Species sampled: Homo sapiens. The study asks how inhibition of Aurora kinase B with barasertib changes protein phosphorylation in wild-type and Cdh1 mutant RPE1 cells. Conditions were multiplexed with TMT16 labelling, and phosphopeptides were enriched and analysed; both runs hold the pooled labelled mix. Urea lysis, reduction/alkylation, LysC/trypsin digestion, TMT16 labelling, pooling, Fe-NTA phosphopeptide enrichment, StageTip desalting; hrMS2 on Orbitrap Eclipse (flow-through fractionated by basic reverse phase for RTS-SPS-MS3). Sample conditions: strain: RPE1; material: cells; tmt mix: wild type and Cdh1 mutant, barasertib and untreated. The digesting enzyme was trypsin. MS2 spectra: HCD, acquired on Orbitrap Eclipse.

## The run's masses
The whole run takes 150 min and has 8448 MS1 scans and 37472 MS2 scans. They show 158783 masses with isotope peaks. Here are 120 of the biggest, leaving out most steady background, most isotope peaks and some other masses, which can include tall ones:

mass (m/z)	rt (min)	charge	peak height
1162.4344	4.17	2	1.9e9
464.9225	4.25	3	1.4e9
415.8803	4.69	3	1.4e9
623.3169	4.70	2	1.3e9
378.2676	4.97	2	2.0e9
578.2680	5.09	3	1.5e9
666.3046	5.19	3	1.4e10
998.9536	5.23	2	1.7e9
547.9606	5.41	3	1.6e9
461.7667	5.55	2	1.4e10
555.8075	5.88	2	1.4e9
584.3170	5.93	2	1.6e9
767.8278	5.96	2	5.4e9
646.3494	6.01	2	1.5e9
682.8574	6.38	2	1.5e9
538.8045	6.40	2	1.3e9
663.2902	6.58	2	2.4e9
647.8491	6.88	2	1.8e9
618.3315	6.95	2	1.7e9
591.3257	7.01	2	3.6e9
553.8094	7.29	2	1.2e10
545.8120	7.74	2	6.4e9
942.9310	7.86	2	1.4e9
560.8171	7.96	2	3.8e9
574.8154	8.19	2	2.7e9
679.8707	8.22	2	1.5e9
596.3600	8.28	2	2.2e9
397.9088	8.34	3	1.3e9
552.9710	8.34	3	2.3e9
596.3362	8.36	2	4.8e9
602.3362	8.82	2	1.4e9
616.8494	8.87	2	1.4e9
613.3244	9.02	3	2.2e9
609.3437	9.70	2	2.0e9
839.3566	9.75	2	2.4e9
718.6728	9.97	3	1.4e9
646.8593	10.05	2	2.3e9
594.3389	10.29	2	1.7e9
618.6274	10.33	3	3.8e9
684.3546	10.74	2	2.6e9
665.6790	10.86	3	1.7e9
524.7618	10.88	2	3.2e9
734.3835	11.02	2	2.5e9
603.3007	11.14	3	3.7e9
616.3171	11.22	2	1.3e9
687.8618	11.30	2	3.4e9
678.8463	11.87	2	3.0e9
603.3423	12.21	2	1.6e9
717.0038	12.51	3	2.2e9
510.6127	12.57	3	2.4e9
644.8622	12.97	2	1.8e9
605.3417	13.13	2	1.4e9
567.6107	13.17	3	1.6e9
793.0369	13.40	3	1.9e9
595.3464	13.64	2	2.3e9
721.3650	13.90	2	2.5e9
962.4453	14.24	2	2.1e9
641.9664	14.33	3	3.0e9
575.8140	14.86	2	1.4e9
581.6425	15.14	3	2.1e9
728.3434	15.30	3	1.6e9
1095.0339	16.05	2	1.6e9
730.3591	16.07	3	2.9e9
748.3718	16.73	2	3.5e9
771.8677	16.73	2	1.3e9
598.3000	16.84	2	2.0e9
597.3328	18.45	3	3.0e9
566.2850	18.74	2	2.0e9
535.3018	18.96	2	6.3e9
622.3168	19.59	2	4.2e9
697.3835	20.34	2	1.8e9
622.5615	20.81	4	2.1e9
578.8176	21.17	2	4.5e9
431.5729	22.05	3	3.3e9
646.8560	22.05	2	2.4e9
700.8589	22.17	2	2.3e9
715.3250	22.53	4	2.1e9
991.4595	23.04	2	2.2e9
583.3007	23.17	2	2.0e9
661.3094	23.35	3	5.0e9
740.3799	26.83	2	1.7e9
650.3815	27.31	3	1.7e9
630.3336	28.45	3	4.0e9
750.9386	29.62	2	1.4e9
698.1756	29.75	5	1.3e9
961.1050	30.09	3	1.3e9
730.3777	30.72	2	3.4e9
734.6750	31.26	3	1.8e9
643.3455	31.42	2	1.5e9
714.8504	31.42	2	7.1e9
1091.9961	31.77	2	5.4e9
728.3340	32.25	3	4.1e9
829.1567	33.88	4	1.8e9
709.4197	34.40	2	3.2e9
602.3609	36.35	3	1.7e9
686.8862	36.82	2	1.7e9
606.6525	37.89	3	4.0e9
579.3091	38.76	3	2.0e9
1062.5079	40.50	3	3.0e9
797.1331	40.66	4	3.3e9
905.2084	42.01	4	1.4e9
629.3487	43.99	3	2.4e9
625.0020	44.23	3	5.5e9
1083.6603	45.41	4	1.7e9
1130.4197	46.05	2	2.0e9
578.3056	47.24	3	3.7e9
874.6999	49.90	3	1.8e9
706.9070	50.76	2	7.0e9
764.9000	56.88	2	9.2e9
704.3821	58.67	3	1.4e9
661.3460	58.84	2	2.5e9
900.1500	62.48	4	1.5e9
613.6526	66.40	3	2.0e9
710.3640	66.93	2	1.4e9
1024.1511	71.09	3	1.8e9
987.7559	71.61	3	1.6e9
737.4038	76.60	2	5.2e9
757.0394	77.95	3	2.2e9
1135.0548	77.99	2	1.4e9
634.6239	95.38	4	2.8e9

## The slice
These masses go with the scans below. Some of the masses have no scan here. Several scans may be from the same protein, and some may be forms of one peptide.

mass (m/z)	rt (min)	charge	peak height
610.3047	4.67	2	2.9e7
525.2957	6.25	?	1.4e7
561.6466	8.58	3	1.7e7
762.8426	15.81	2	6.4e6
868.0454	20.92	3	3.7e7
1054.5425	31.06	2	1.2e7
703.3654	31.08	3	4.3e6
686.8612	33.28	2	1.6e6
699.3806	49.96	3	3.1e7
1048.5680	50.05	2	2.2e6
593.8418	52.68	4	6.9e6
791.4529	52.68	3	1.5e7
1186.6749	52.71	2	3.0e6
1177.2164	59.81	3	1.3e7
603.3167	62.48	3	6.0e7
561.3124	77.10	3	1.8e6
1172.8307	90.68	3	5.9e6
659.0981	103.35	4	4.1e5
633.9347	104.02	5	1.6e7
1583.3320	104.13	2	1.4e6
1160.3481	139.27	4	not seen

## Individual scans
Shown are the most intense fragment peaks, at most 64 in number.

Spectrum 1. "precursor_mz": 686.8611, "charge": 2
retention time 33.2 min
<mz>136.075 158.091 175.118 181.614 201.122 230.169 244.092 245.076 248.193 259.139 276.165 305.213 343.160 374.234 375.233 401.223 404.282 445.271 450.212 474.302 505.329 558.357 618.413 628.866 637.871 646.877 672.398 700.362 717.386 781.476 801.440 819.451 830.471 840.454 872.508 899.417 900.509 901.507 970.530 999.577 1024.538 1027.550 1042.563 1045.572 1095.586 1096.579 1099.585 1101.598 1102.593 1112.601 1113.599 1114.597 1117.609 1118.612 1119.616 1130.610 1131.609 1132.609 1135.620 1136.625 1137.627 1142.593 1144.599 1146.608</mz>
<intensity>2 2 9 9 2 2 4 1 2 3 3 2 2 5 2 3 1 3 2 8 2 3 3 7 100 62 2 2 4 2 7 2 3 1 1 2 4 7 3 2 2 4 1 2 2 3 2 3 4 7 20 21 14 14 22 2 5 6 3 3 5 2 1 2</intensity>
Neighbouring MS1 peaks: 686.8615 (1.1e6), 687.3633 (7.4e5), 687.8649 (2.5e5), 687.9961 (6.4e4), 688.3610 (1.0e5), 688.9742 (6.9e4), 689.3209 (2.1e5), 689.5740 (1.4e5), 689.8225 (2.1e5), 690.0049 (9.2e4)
Ions assigned: y1-NH3 = 158.091, y1 = 175.118, y2-NH3 = 259.139, y2 = 276.165, whole tag = 305.213, int NEV = 343.160, y3 = 375.233, b2-H3PO4 = 445.271, y4 = 474.302, b3-H3PO4 = 558.357, parent-H3PO4^2 = 637.871, b4-H3PO4 = 672.398, y6-NH3 = 700.362, y6 = 717.386, b5-H3PO4 = 801.440, y7 = 830.471, b5 = 899.417, b6-H3PO4 = 900.509, y8 = 901.507, b7-H3PO4 = 999.577
What it could be:
- [+304.2071]-S[+79.9663]AINEVVTR [high, 99%]
Source protein: Large ribosomal subunit protein eL31 (RPL31, P62899)

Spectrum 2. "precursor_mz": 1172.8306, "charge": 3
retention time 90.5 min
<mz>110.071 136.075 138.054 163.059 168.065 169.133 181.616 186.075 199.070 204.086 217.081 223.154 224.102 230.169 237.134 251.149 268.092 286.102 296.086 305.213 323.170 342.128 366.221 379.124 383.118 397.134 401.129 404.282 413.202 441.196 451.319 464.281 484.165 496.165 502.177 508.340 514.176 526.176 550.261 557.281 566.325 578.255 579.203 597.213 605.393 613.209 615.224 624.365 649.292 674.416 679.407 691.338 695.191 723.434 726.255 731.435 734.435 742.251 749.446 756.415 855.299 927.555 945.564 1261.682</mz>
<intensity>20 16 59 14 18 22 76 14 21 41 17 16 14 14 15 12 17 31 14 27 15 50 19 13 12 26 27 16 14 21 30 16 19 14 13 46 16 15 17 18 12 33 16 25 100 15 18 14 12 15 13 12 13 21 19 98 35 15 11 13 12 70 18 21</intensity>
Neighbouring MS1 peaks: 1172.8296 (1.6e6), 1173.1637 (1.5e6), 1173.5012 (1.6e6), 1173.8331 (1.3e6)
Ions assigned: imm(H) = 110.071, imm(Y) = 136.075, whole tag = 305.213, int PED = 342.128, y5-H3PO4^2 = 366.221, int PEDV = 441.196, y1 = 451.319, y7-H3PO4^2 = 464.281, y2 = 508.340, b5-H3PO4 = 514.176, int PEDVH = 578.255, y3 = 605.393, b6-H3PO4 = 615.224, y4-H3PO4 = 674.416, int PEDVHL = 691.338, b6-H2O = 695.191, y5-H3PO4 = 731.435, y13-H3PO4^2 = 756.415, y7-H3PO4 = 927.555, y11-H3PO4 = 1261.682
What it could be:
- [+42.0106]-ASES[+79.9663]DTEEFYDAPEDVHLGGGYPVGS[+79.9663]PGK[+304.2071] [low, 60%]
- [+42.0106]-AS[+79.9663]ESDTEEFYDAPEDVHLGGGYPVGS[+79.9663]PGK[+304.2071] [very low, 25%]
The fragments leave the site open.
Source protein: WD repeat-containing protein 44 (WDR44, Q5JSH3)

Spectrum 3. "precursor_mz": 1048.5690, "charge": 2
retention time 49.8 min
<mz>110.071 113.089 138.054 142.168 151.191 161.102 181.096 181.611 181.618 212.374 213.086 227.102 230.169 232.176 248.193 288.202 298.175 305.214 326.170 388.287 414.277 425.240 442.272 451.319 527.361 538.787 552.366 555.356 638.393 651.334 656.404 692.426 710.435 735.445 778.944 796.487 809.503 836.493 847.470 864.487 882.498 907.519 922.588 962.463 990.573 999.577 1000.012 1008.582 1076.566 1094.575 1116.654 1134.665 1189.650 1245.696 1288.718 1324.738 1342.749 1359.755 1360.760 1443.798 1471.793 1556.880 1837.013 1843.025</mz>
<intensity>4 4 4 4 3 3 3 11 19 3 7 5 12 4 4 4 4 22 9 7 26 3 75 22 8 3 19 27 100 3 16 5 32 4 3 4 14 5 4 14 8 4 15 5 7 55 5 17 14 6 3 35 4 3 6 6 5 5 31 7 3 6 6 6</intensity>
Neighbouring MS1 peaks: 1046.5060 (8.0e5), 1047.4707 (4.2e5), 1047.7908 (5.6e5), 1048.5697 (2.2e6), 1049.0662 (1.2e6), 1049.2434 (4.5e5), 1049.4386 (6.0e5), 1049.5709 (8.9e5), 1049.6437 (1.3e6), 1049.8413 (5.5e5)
Ions assigned: imm(H) = 110.071, int PD = 213.086, int PE = 227.102, whole tag = 305.214, int PDI = 326.170, a1 = 414.277, int PDIV = 425.240, b1 = 442.272, y1 = 451.319, a2 = 527.361, b7-H3PO4^2 = 538.787, y2 = 552.366, b2 = 555.356, b3-H3PO4 = 638.393, int PEPDIV = 651.334, y4-H2O = 692.426, y4 = 710.435, b4-H3PO4 = 735.445, y12-H3PO4^2 = 778.944, y5 = 809.503, b5-H3PO4 = 864.487, y6 = 922.588, b5 = 962.463, parent-H3PO4^2 = 999.577, b7-H3PO4 = 1076.566, y8-H2O = 1116.654, y8 = 1134.665, b8-H3PO4 = 1189.650, y9-H2O = 1245.696, b9-H3PO4 = 1288.718, y10-H2O = 1342.749, b10-H3PO4 = 1359.755, y10 = 1360.760, y11-H3PO4 = 1443.798, y12-H3PO4 = 1556.880
What it could be:
- [+304.2071]-HLT[+79.9663]PEPDIVASTK[+304.2071] [high, 99%]
Source protein: WD repeat-containing protein 44 (WDR44, Q5JSH3)

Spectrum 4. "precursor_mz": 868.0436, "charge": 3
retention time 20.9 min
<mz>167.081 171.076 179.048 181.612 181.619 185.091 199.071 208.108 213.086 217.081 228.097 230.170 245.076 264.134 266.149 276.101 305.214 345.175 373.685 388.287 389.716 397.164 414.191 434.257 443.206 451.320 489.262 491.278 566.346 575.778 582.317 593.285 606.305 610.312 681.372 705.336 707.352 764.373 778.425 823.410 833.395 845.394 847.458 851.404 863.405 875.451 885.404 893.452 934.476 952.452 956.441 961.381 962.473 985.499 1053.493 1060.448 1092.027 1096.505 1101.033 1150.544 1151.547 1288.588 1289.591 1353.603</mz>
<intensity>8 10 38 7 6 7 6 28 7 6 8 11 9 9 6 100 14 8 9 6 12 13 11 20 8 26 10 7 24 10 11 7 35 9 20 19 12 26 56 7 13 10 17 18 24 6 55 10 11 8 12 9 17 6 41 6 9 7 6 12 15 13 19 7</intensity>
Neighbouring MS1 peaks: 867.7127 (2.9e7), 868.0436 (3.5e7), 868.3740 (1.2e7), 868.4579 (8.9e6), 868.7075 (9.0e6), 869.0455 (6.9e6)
Ions assigned: whole tag = 305.214, y4^2 = 389.716, y1 = 451.320, b2-H3PO4 = 489.262, y2 = 566.346, y3 = 681.372, b4-H3PO4 = 705.336, y4 = 778.425, b6-H3PO4 = 863.405, y5 = 893.452, b6 = 961.381, b7-H3PO4 = 962.473, b7 = 1060.448
What it could be:
- [+304.2071]-S[+79.9663]DTDTGVC[+57.0215]SGTDEDPDDK[+304.2071] [low, 40%]
- [+304.2071]-SDT[+79.9663]DTGVC[+57.0215]SGTDEDPDDK[+304.2071] [very low, 35%]
- [+304.2071]-SDTDT[+79.9663]GVC[+57.0215]SGTDEDPDDK[+304.2071] [very low, 15%]
The fragments leave the site open.
Source protein: WD repeat-containing protein 44 (WDR44, Q5JSH3)

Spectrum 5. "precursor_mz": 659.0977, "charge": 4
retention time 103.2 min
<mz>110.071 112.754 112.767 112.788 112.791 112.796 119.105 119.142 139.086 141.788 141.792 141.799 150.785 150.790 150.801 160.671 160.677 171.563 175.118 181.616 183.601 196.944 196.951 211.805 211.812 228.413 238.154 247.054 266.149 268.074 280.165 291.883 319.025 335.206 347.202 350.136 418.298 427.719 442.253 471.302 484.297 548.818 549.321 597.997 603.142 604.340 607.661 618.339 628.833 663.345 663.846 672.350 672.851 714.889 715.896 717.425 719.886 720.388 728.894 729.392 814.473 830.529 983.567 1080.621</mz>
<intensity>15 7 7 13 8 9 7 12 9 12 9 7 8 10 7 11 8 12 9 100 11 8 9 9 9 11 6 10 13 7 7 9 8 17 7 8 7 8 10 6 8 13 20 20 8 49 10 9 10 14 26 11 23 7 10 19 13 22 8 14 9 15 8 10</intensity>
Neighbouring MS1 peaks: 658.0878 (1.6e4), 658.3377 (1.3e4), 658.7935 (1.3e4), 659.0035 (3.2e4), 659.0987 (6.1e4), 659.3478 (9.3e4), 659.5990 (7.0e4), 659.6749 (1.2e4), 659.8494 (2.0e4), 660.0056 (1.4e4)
Ions assigned: imm(H) = 110.071, y1 = 175.118, y3 = 347.202, b1 = 418.298, y9-H3PO4^2 = 442.253, b6^2 = 484.297, b7^2 = 548.818, y6 = 604.340, b8^2 = 628.833, b9-H2O^2 = 663.345, b9^2 = 672.350, y7 = 717.425, b10-H2O^2 = 719.886, y14-H3PO4^2 = 720.388, b10^2 = 728.894, y8 = 814.473, b5 = 830.529
What it could be:
- [+304.2071]-LELGLHEC[+57.0215]SLPVS[+79.9663]PLGSIATR [medium, 75%]
- [+304.2071]-LELGLHEC[+57.0215]S[+79.9663]LPVSPLGSIATR [very low, 25%]
The fragments leave the site open.
Source protein: Isoform 2 of Centrosomal protein of 63 kDa (CEP63, Q96MT8-2) (or a close relative)

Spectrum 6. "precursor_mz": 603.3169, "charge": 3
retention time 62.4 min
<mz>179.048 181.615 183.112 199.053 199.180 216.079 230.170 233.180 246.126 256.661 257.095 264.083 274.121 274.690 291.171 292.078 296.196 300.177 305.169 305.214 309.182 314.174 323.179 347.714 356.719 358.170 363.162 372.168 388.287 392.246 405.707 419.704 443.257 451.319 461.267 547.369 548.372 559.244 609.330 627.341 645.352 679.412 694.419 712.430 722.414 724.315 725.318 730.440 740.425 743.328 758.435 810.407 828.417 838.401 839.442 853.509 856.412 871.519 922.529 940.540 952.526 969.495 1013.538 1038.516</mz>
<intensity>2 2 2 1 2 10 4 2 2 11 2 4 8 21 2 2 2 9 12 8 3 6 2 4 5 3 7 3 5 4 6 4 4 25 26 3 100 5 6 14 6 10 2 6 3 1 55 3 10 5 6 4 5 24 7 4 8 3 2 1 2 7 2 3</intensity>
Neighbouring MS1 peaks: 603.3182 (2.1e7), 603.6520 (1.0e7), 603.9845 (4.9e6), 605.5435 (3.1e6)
Ions assigned: int IC[+57.0215]-CO = 246.126, int C[+57.0215]M-CO = 264.083, int IC[+57.0215] = 274.121, y2^2 = 274.690, int C[+57.0215]M = 292.078, whole tag = 305.214, b1 = 392.246, y1 = 451.319, b2-H3PO4 = 461.267, y2 = 548.372, b2 = 559.244, b4-H3PO4 = 645.352, y3 = 679.412, b4-H2O = 725.318, b4 = 743.328, b5-H3PO4 = 758.435, a5 = 828.417, b5-H2O = 838.401, y4 = 839.442, b5 = 856.412, b6-H3PO4 = 871.519, y5 = 952.526, b6 = 969.495
What it could be:
- [+304.2071]-SS[+79.9663]PSIIC[+57.0215]MPK[+304.2071] [high, 99%]
Source protein: CCR4-NOT transcription complex subunit 2 (CNOT2, Q9NZN8)

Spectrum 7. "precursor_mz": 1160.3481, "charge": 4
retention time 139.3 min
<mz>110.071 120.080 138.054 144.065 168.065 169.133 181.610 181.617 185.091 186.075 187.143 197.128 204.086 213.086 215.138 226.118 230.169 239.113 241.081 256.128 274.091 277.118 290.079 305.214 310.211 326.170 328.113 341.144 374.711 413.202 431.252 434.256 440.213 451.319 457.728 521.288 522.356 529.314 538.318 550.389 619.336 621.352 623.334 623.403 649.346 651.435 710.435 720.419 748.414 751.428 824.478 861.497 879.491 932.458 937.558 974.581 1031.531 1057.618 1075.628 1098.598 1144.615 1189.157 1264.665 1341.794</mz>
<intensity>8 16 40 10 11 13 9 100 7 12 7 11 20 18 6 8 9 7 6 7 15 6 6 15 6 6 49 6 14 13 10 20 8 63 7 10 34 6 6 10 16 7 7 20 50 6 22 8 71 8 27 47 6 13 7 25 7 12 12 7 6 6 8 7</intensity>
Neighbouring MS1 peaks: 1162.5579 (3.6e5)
Ions assigned: imm(H) = 110.071, imm(F) = 120.080, int PV-CO = 169.133, int DP-CO = 185.091, int LT-CO = 187.143, int PV = 197.128, int DP = 213.086, int LT = 215.138, int TH = 239.113, int FE = 277.118, int EC[+57.0215] = 290.079, whole tag = 305.214, int PVE = 326.170, int DPD = 328.113, b1 = 434.256, int NPVE = 440.213, y1 = 451.319, b2 = 521.288, y2 = 522.356, a3 = 621.352, y3 = 623.403, b3 = 649.346, y4 = 710.435, a4 = 720.419, b4 = 748.414, y5 = 824.478, b5 = 861.497, y6 = 937.558, b6 = 974.581, b7-H2O = 1057.618, b7 = 1075.628, b19-NH3^2 = 1189.157, y9 = 1264.665
What it could be:
- [+304.2071]-ESQVLLTLTNPVENLTHVTLFEC[+57.0215]EEGDPDDINSTAK[+304.2071] as its M+1 isotope [fairly high, 90%]

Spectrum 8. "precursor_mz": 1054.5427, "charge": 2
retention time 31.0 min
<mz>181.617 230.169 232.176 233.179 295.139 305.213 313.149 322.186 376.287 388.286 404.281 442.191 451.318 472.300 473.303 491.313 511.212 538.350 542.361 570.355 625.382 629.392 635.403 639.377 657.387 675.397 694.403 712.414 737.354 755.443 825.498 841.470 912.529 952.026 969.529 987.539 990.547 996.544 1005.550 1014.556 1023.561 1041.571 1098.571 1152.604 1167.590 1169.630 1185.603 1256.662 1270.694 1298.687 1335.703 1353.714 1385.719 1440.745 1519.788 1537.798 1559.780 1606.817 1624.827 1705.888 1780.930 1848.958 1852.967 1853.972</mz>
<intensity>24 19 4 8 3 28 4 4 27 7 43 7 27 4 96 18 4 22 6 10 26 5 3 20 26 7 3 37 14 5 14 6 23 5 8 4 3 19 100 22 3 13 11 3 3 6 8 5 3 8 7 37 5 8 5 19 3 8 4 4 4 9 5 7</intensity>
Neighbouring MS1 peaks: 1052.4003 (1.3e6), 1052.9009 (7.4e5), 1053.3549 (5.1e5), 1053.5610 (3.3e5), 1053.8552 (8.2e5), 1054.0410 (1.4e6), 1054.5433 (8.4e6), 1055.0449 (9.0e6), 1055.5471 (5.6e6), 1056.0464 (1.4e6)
Ions assigned: int PSQ-H2O = 295.139, whole tag = 305.213, int PSQ = 313.149, a1 = 376.287, b1 = 404.281, int PSQE = 442.191, y1 = 451.318, b2-H3PO4 = 473.303, y2 = 538.350, b3-H3PO4 = 570.355, y3 = 625.382, b4-H3PO4 = 657.387, y4-H2O = 694.403, y4 = 712.414, b4-H2O = 737.354, y5 = 825.498, b6-H3PO4 = 841.470, y6 = 912.529, b7-H3PO4 = 969.529, parent-H3PO4^2 = 1005.550, y7-H2O = 1023.561, y7 = 1041.571, b8-H3PO4 = 1098.571, y8-NH3 = 1152.604, y8 = 1169.630, b9-H3PO4 = 1185.603, y9 = 1256.662, b10-H3PO4 = 1298.687, y10-H2O = 1335.703, y10 = 1353.714, b11-H3PO4 = 1385.719, y11 = 1440.745, y12-H2O = 1519.788, y12 = 1537.798, b13-H3PO4 = 1559.780, y13-H3PO4 = 1606.817
What it could be:
- [+304.2071]-VS[+79.9663]PSPSQESLSSSK[+304.2071] [high, 98%]
Source protein: WD repeat-containing protein 44 (WDR44, Q5JSH3)

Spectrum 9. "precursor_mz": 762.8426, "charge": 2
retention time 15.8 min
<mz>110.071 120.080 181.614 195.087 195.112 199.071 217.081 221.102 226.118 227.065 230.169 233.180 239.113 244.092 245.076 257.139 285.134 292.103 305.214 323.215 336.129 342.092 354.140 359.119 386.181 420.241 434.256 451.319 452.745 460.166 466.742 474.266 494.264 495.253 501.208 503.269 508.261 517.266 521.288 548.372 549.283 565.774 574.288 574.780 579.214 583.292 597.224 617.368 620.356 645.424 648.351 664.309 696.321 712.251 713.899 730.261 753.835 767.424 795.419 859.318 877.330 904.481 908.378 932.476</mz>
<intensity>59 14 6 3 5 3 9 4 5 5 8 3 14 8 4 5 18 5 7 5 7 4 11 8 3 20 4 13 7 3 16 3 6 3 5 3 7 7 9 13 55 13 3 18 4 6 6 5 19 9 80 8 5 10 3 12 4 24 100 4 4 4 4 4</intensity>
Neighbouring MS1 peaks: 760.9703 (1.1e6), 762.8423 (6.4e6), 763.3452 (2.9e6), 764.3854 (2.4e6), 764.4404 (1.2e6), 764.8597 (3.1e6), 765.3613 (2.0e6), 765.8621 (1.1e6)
Ions assigned: imm(H) = 110.071, imm(F) = 120.080, int TD-H2O = 199.071, int TD = 217.081, int HT-H2O = 221.102, int HT = 239.113, int DQ = 244.092, int FH-CO = 257.139, int FH = 285.134, whole tag = 305.214, int HTD-H2O = 336.129, int HTD = 354.140, y3-H2O = 359.119, int FHT = 386.181, b1 = 420.241, int TDQD = 460.166, b5^2 = 466.742, int FHTD = 501.208, b6-H2O^2 = 508.261, b6^2 = 517.266, a2 = 521.288, b2 = 549.283, b7-H2O^2 = 565.774, b7^2 = 574.780, a3 = 620.356, b3 = 648.351, b9^2 = 696.321, y6-H2O = 712.251, y6 = 730.261, parent-H2O^2 = 753.835, a4 = 767.424, b4 = 795.419, y7-H2O = 859.318, y7 = 877.330, a5 = 904.481, b5 = 932.476
What it could be:
- [+304.2071]-DEVFHTDQDD [high, 99%]
Source protein: WD repeat-containing protein 44 (WDR44, Q5JSH3)

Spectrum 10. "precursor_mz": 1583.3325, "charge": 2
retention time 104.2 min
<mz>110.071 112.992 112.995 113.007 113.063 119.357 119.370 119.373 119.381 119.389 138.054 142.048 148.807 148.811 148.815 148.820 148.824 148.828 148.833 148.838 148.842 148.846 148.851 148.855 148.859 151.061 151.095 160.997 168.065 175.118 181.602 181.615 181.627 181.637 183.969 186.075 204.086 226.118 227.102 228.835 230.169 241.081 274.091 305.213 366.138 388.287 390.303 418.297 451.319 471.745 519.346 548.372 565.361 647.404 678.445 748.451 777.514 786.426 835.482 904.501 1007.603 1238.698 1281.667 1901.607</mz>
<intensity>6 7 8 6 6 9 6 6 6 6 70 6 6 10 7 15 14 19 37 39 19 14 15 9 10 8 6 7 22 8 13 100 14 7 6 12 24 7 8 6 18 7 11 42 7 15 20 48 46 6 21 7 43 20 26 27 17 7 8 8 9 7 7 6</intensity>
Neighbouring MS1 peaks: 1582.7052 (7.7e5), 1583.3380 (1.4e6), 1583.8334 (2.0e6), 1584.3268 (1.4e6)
Ions assigned: whole tag = 305.213, a1 = 390.303, b1 = 418.297, y1 = 451.319, b2 = 519.346, y2 = 565.361, b3 = 647.404, y3 = 678.445, b4 = 748.451, y4 = 777.514, b5 = 835.482, b6-H3PO4 = 904.501, y6 = 1007.603
What it could be:
- [+304.2071]-LTQTSS[+79.9663]TEQLNVLETETEVLNK[+304.2071] [low, 60%]
- [+304.2071]-LTQTSST[+79.9663]EQLNVLETETEVLNK[+304.2071] [very low, 20%]
- [+304.2071]-LTQTSSTEQLNVLET[+79.9663]ETEVLNK[+304.2071] [very low, 15%]
The fragments leave the site open.
Source protein: WD repeat-containing protein 44 (WDR44, Q5JSH3)

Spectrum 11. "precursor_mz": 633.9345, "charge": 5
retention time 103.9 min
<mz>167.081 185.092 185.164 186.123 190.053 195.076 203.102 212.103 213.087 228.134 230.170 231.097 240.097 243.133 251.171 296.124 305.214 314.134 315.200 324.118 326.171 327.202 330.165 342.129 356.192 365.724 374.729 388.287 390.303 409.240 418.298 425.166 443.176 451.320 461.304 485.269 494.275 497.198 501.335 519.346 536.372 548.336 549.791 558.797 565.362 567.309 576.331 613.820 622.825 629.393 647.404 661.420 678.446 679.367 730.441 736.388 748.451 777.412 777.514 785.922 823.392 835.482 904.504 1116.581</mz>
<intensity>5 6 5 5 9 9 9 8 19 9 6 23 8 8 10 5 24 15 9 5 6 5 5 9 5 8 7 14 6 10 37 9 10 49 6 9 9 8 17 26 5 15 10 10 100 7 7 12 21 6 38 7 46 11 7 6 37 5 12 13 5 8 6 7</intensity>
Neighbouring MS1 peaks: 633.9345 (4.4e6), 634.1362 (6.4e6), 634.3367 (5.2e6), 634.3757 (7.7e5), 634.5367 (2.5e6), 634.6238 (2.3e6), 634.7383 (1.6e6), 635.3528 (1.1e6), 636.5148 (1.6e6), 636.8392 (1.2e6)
Ions assigned: int TE-CO = 203.102, int TE-H2O = 213.087, int LN = 228.134, int TE = 231.097, int LE = 243.133, whole tag = 305.214, int LNV = 327.202, int TEV = 330.165, int QLN = 356.192, a1 = 390.303, b1 = 418.298, y1 = 451.320, b2-H2O = 501.335, b2 = 519.346, y2-NH3 = 548.336, y2 = 565.362, b3-H2O = 629.393, b3 = 647.404, y3-NH3 = 661.420, y3 = 678.446, b4-H2O = 730.441, b4 = 748.451, y4 = 777.514, b5 = 835.482, b6-H3PO4 = 904.504
What it could be:
- [+304.2071]-LTQTSS[+79.9663]TEQLNVLETETEVLNK[+304.2071] [low, 50%]
- [+304.2071]-LTQTS[+79.9663]STEQLNVLETETEVLNK[+304.2071] [very low, 20%]
- [+304.2071]-LTQTSST[+79.9663]EQLNVLETETEVLNK[+304.2071] [very low, 15%]
The fragments leave the site open.
Source protein: WD repeat-containing protein 44 (WDR44, Q5JSH3), if the peptide is right

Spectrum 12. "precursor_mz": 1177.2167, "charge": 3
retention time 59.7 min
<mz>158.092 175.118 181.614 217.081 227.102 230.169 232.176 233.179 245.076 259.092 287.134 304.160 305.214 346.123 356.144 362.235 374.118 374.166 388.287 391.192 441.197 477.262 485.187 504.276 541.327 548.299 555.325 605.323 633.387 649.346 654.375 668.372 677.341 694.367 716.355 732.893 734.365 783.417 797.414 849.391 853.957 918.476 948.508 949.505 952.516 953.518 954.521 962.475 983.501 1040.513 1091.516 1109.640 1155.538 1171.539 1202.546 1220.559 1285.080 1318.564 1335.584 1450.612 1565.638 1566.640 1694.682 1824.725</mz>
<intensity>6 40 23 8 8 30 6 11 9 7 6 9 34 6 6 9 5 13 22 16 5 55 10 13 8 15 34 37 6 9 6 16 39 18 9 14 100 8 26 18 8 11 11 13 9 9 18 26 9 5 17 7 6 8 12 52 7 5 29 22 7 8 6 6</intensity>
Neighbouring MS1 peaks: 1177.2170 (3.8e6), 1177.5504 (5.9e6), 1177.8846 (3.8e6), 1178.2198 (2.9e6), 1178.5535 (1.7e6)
Ions assigned: y1-NH3 = 158.092, y1 = 175.118, int SE = 217.081, int PE = 227.102, int ED = 245.076, int EE = 259.092, y2-NH3 = 287.134, y2 = 304.160, whole tag = 305.214, int DET = 346.123, int PEE = 356.144, b1 = 362.235, int EED = 374.118, y3-NH3 = 374.166, y3 = 391.192, b2 = 477.262, int PEEE = 485.187, y4 = 504.276, b3 = 548.299, b5^2 = 555.325, y5 = 605.323, int AEK[+304.2071] = 633.387, a4 = 649.346, b7^2 = 668.372, b4 = 677.341, y6-H2O = 716.355, b8^2 = 732.893, y6 = 734.365, b9^2 = 797.414, y7 = 849.391, b10^2 = 853.957, b11^2 = 918.476, y8 = 962.475, b13^2 = 1040.513, y9 = 1091.516, b5 = 1109.640, b15^2 = 1155.538, parent-NH3^3 = 1171.539, y10-H2O = 1202.546, y10 = 1220.559, y11-NH3 = 1318.564, y11 = 1335.584, y12 = 1450.612, y13 = 1565.638, y13 13C = 1566.640, y14 = 1694.682
What it could be:
- [+304.2071]-GDAEK[+304.2071]PEEELEEDDDEELDETLSER [high, 99%]
Source protein: Mitochondrial import receptor subunit TOM22 homolog (TOMM22, Q9NS69)

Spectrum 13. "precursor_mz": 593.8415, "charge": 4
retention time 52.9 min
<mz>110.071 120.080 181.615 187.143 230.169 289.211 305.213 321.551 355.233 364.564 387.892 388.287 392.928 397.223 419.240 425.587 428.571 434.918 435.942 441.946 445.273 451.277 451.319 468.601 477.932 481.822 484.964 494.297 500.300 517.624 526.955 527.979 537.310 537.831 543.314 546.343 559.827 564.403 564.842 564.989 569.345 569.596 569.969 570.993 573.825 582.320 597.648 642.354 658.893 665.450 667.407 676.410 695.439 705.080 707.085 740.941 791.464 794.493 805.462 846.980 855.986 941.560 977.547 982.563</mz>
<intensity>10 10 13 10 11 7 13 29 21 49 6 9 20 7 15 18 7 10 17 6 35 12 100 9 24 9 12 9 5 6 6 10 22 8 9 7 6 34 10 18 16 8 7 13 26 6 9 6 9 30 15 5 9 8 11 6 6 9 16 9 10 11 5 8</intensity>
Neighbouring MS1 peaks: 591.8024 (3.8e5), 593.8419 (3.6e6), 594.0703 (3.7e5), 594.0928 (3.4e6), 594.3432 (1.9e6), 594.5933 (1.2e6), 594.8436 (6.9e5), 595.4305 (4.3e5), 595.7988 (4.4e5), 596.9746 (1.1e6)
Ions assigned: imm(F) = 120.080, whole tag = 305.213, b4^3 = 397.223, b5^3 = 434.918, y1 = 451.319, b6^3 = 477.932, b3-H3PO4^2 = 481.822, b7^3 = 526.955, b4-H3PO4^2 = 546.343, y2 = 564.403, parent-H3PO4^4 = 569.345, parent-H3PO4^4 13C = 569.596, b8^3 = 569.969, y3 = 665.450, b6-H3PO4^2 = 667.407, b7-H3PO4^2 = 740.941, y4 = 794.493, b8-H3PO4^2 = 805.462, b9-H3PO4^2 = 855.986, y5 = 941.560
What it could be:
- [+304.2071]-RK[+304.2071]S[+79.9663]ELEFETLK[+304.2071] [high, 99%]
Source protein: WD repeat-containing protein 44 (WDR44, Q5JSH3)

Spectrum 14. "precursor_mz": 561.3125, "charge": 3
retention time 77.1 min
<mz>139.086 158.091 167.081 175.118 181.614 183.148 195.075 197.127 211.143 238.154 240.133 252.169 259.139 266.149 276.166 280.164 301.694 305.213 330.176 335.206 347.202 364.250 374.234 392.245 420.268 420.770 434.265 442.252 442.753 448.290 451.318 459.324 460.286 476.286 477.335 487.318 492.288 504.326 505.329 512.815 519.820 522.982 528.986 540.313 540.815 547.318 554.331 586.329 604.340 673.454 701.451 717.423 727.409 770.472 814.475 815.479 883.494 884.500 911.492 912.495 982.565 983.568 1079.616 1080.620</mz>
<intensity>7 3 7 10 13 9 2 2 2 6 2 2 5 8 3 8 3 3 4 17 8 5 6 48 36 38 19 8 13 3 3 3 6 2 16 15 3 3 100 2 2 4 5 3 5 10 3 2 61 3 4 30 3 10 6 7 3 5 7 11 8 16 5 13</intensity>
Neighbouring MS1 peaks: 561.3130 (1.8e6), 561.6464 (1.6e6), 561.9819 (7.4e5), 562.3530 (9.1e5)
Ions assigned: y1-NH3 = 158.091, y1 = 175.118, int LP-CO = 183.148, int PV = 197.127, int LP = 211.143, y2-NH3 = 259.139, y2 = 276.166, whole tag = 305.213, y3-NH3 = 330.176, y3 = 347.202, a1 = 364.250, b1 = 392.245, y9-H3PO4^2 = 442.252, y4 = 460.286, a2 = 477.335, b2-H2O = 487.318, b2 = 505.329, y11-H3PO4^2 = 540.313, y5 = 547.318, y6-H2O = 586.329, y6 = 604.340, a4 = 673.454, b4 = 701.451, y7 = 717.423, b5-H3PO4 = 770.472, y8 = 814.475, y9-H3PO4 = 883.494, y10-H3PO4 = 982.565, y11-H3PO4 = 1079.616
What it could be:
- [+304.2071]-SLPVS[+79.9663]PLGSIATR [high, 99%]
Source protein: Isoform 2 of Centrosomal protein of 63 kDa (CEP63, Q96MT8-2) (or a close relative)

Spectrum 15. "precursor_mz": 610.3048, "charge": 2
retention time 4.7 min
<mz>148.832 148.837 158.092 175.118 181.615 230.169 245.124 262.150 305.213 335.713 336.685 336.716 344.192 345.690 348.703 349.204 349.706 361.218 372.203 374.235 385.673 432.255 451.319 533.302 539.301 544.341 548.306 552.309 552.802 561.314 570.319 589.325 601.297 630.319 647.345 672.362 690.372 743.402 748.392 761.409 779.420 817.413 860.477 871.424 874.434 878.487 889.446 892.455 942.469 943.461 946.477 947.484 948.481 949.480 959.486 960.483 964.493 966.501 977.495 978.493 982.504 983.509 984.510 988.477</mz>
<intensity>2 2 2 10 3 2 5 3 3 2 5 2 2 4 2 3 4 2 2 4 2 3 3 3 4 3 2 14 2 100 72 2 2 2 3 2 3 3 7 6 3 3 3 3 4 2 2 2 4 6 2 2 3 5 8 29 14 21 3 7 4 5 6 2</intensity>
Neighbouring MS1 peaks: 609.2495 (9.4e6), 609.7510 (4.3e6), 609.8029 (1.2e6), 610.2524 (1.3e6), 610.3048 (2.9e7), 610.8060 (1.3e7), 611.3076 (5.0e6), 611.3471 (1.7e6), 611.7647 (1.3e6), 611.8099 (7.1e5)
Ions assigned: y1-NH3 = 158.092, y1 = 175.118, y2-NH3 = 245.124, y2 = 262.150, whole tag = 305.213, y3-NH3 = 344.192, y3 = 361.218, y4 = 432.255, y5 = 533.302, parent-H3PO4^2 = 561.314, b3-H3PO4 = 589.325, parent-H2O^2 = 601.297, y6-NH3 = 630.319, y6 = 647.345, b4-H3PO4 = 690.372, y7 = 748.392, b5-H3PO4 = 761.409, b6-H3PO4 = 860.477
What it could be:
- [+304.2071]-S[+79.9663]TNTAVSR [high, 99%]
Source protein: Arginine and glutamate-rich protein 1 (ARGLU1, Q9NWB6)

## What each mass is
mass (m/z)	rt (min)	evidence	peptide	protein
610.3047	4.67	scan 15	[+304.2071]-S[+79.9663]TNTAVSR	ARGLU1
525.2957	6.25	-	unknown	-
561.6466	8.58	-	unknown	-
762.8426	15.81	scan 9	[+304.2071]-DEVFHTDQDD	WDR44
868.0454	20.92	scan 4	[+304.2071]-S[+79.9663]DTDTGVC[+57.0215]SGTDEDPDDK[+304.2071] (site uncertain)	WDR44
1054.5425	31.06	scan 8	[+304.2071]-VS[+79.9663]PSPSQESLSSSK[+304.2071]	WDR44
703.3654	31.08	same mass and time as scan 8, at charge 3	[+304.2071]-VS[+79.9663]PSPSQESLSSSK[+304.2071]	WDR44
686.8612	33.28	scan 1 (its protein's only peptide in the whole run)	[+304.2071]-S[+79.9663]AINEVVTR	RPL31 (rests on one peptide)
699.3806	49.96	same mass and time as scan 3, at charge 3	[+304.2071]-HLT[+79.9663]PEPDIVASTK[+304.2071]	WDR44
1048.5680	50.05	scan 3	[+304.2071]-HLT[+79.9663]PEPDIVASTK[+304.2071]	WDR44
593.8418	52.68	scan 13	[+304.2071]-RK[+304.2071]S[+79.9663]ELEFETLK[+304.2071]	WDR44
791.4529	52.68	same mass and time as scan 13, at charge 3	[+304.2071]-RK[+304.2071]S[+79.9663]ELEFETLK[+304.2071]	WDR44
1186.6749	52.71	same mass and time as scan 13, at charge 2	[+304.2071]-RK[+304.2071]S[+79.9663]ELEFETLK[+304.2071]	WDR44
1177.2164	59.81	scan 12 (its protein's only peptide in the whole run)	[+304.2071]-GDAEK[+304.2071]PEEELEEDDDEELDETLSER	TOMM22 (rests on one peptide)
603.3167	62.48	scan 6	[+304.2071]-SS[+79.9663]PSIIC[+57.0215]MPK[+304.2071]	CNOT2
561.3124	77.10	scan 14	[+304.2071]-SLPVS[+79.9663]PLGSIATR	CEP63 (or a close relative)
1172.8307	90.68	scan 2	[+42.0106]-ASES[+79.9663]DTEEFYDAPEDVHLGGGYPVGS[+79.9663]PGK[+304.2071] (site uncertain)	WDR44
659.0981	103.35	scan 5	[+304.2071]-LELGLHEC[+57.0215]SLPVS[+79.9663]PLGSIATR (site uncertain)	CEP63 (or a close relative)
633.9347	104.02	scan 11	[+304.2071]-LTQTSS[+79.9663]TEQLNVLETETEVLNK[+304.2071] (only a guess)	WDR44, if the peptide is right
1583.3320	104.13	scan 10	[+304.2071]-LTQTSS[+79.9663]TEQLNVLETETEVLNK[+304.2071] (site uncertain)	WDR44
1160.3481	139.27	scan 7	[+304.2071]-ESQVLLTLTNPVENLTHVTLFEC[+57.0215]EEGDPDDINSTAK[+304.2071] as its M+1 isotope	-

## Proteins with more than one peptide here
- Scans 2, 3, 4, 8, 9, 10 and 13: 7 peptides of WD repeat-containing protein 44 (WDR44, Q5JSH3). These scans cover residues 2-30, 157-178, 217-229, 260-270, 459-468 and 560-591 of its 913 residues. Scan 11 may belong here too.
- Scans 5 and 14: 2 peptides of Isoform 2 of Centrosomal protein of 63 kDa (CEP63, Q96MT8-2). These scans cover residues 483-503 of its 541 residues. Each could also come from a close relative.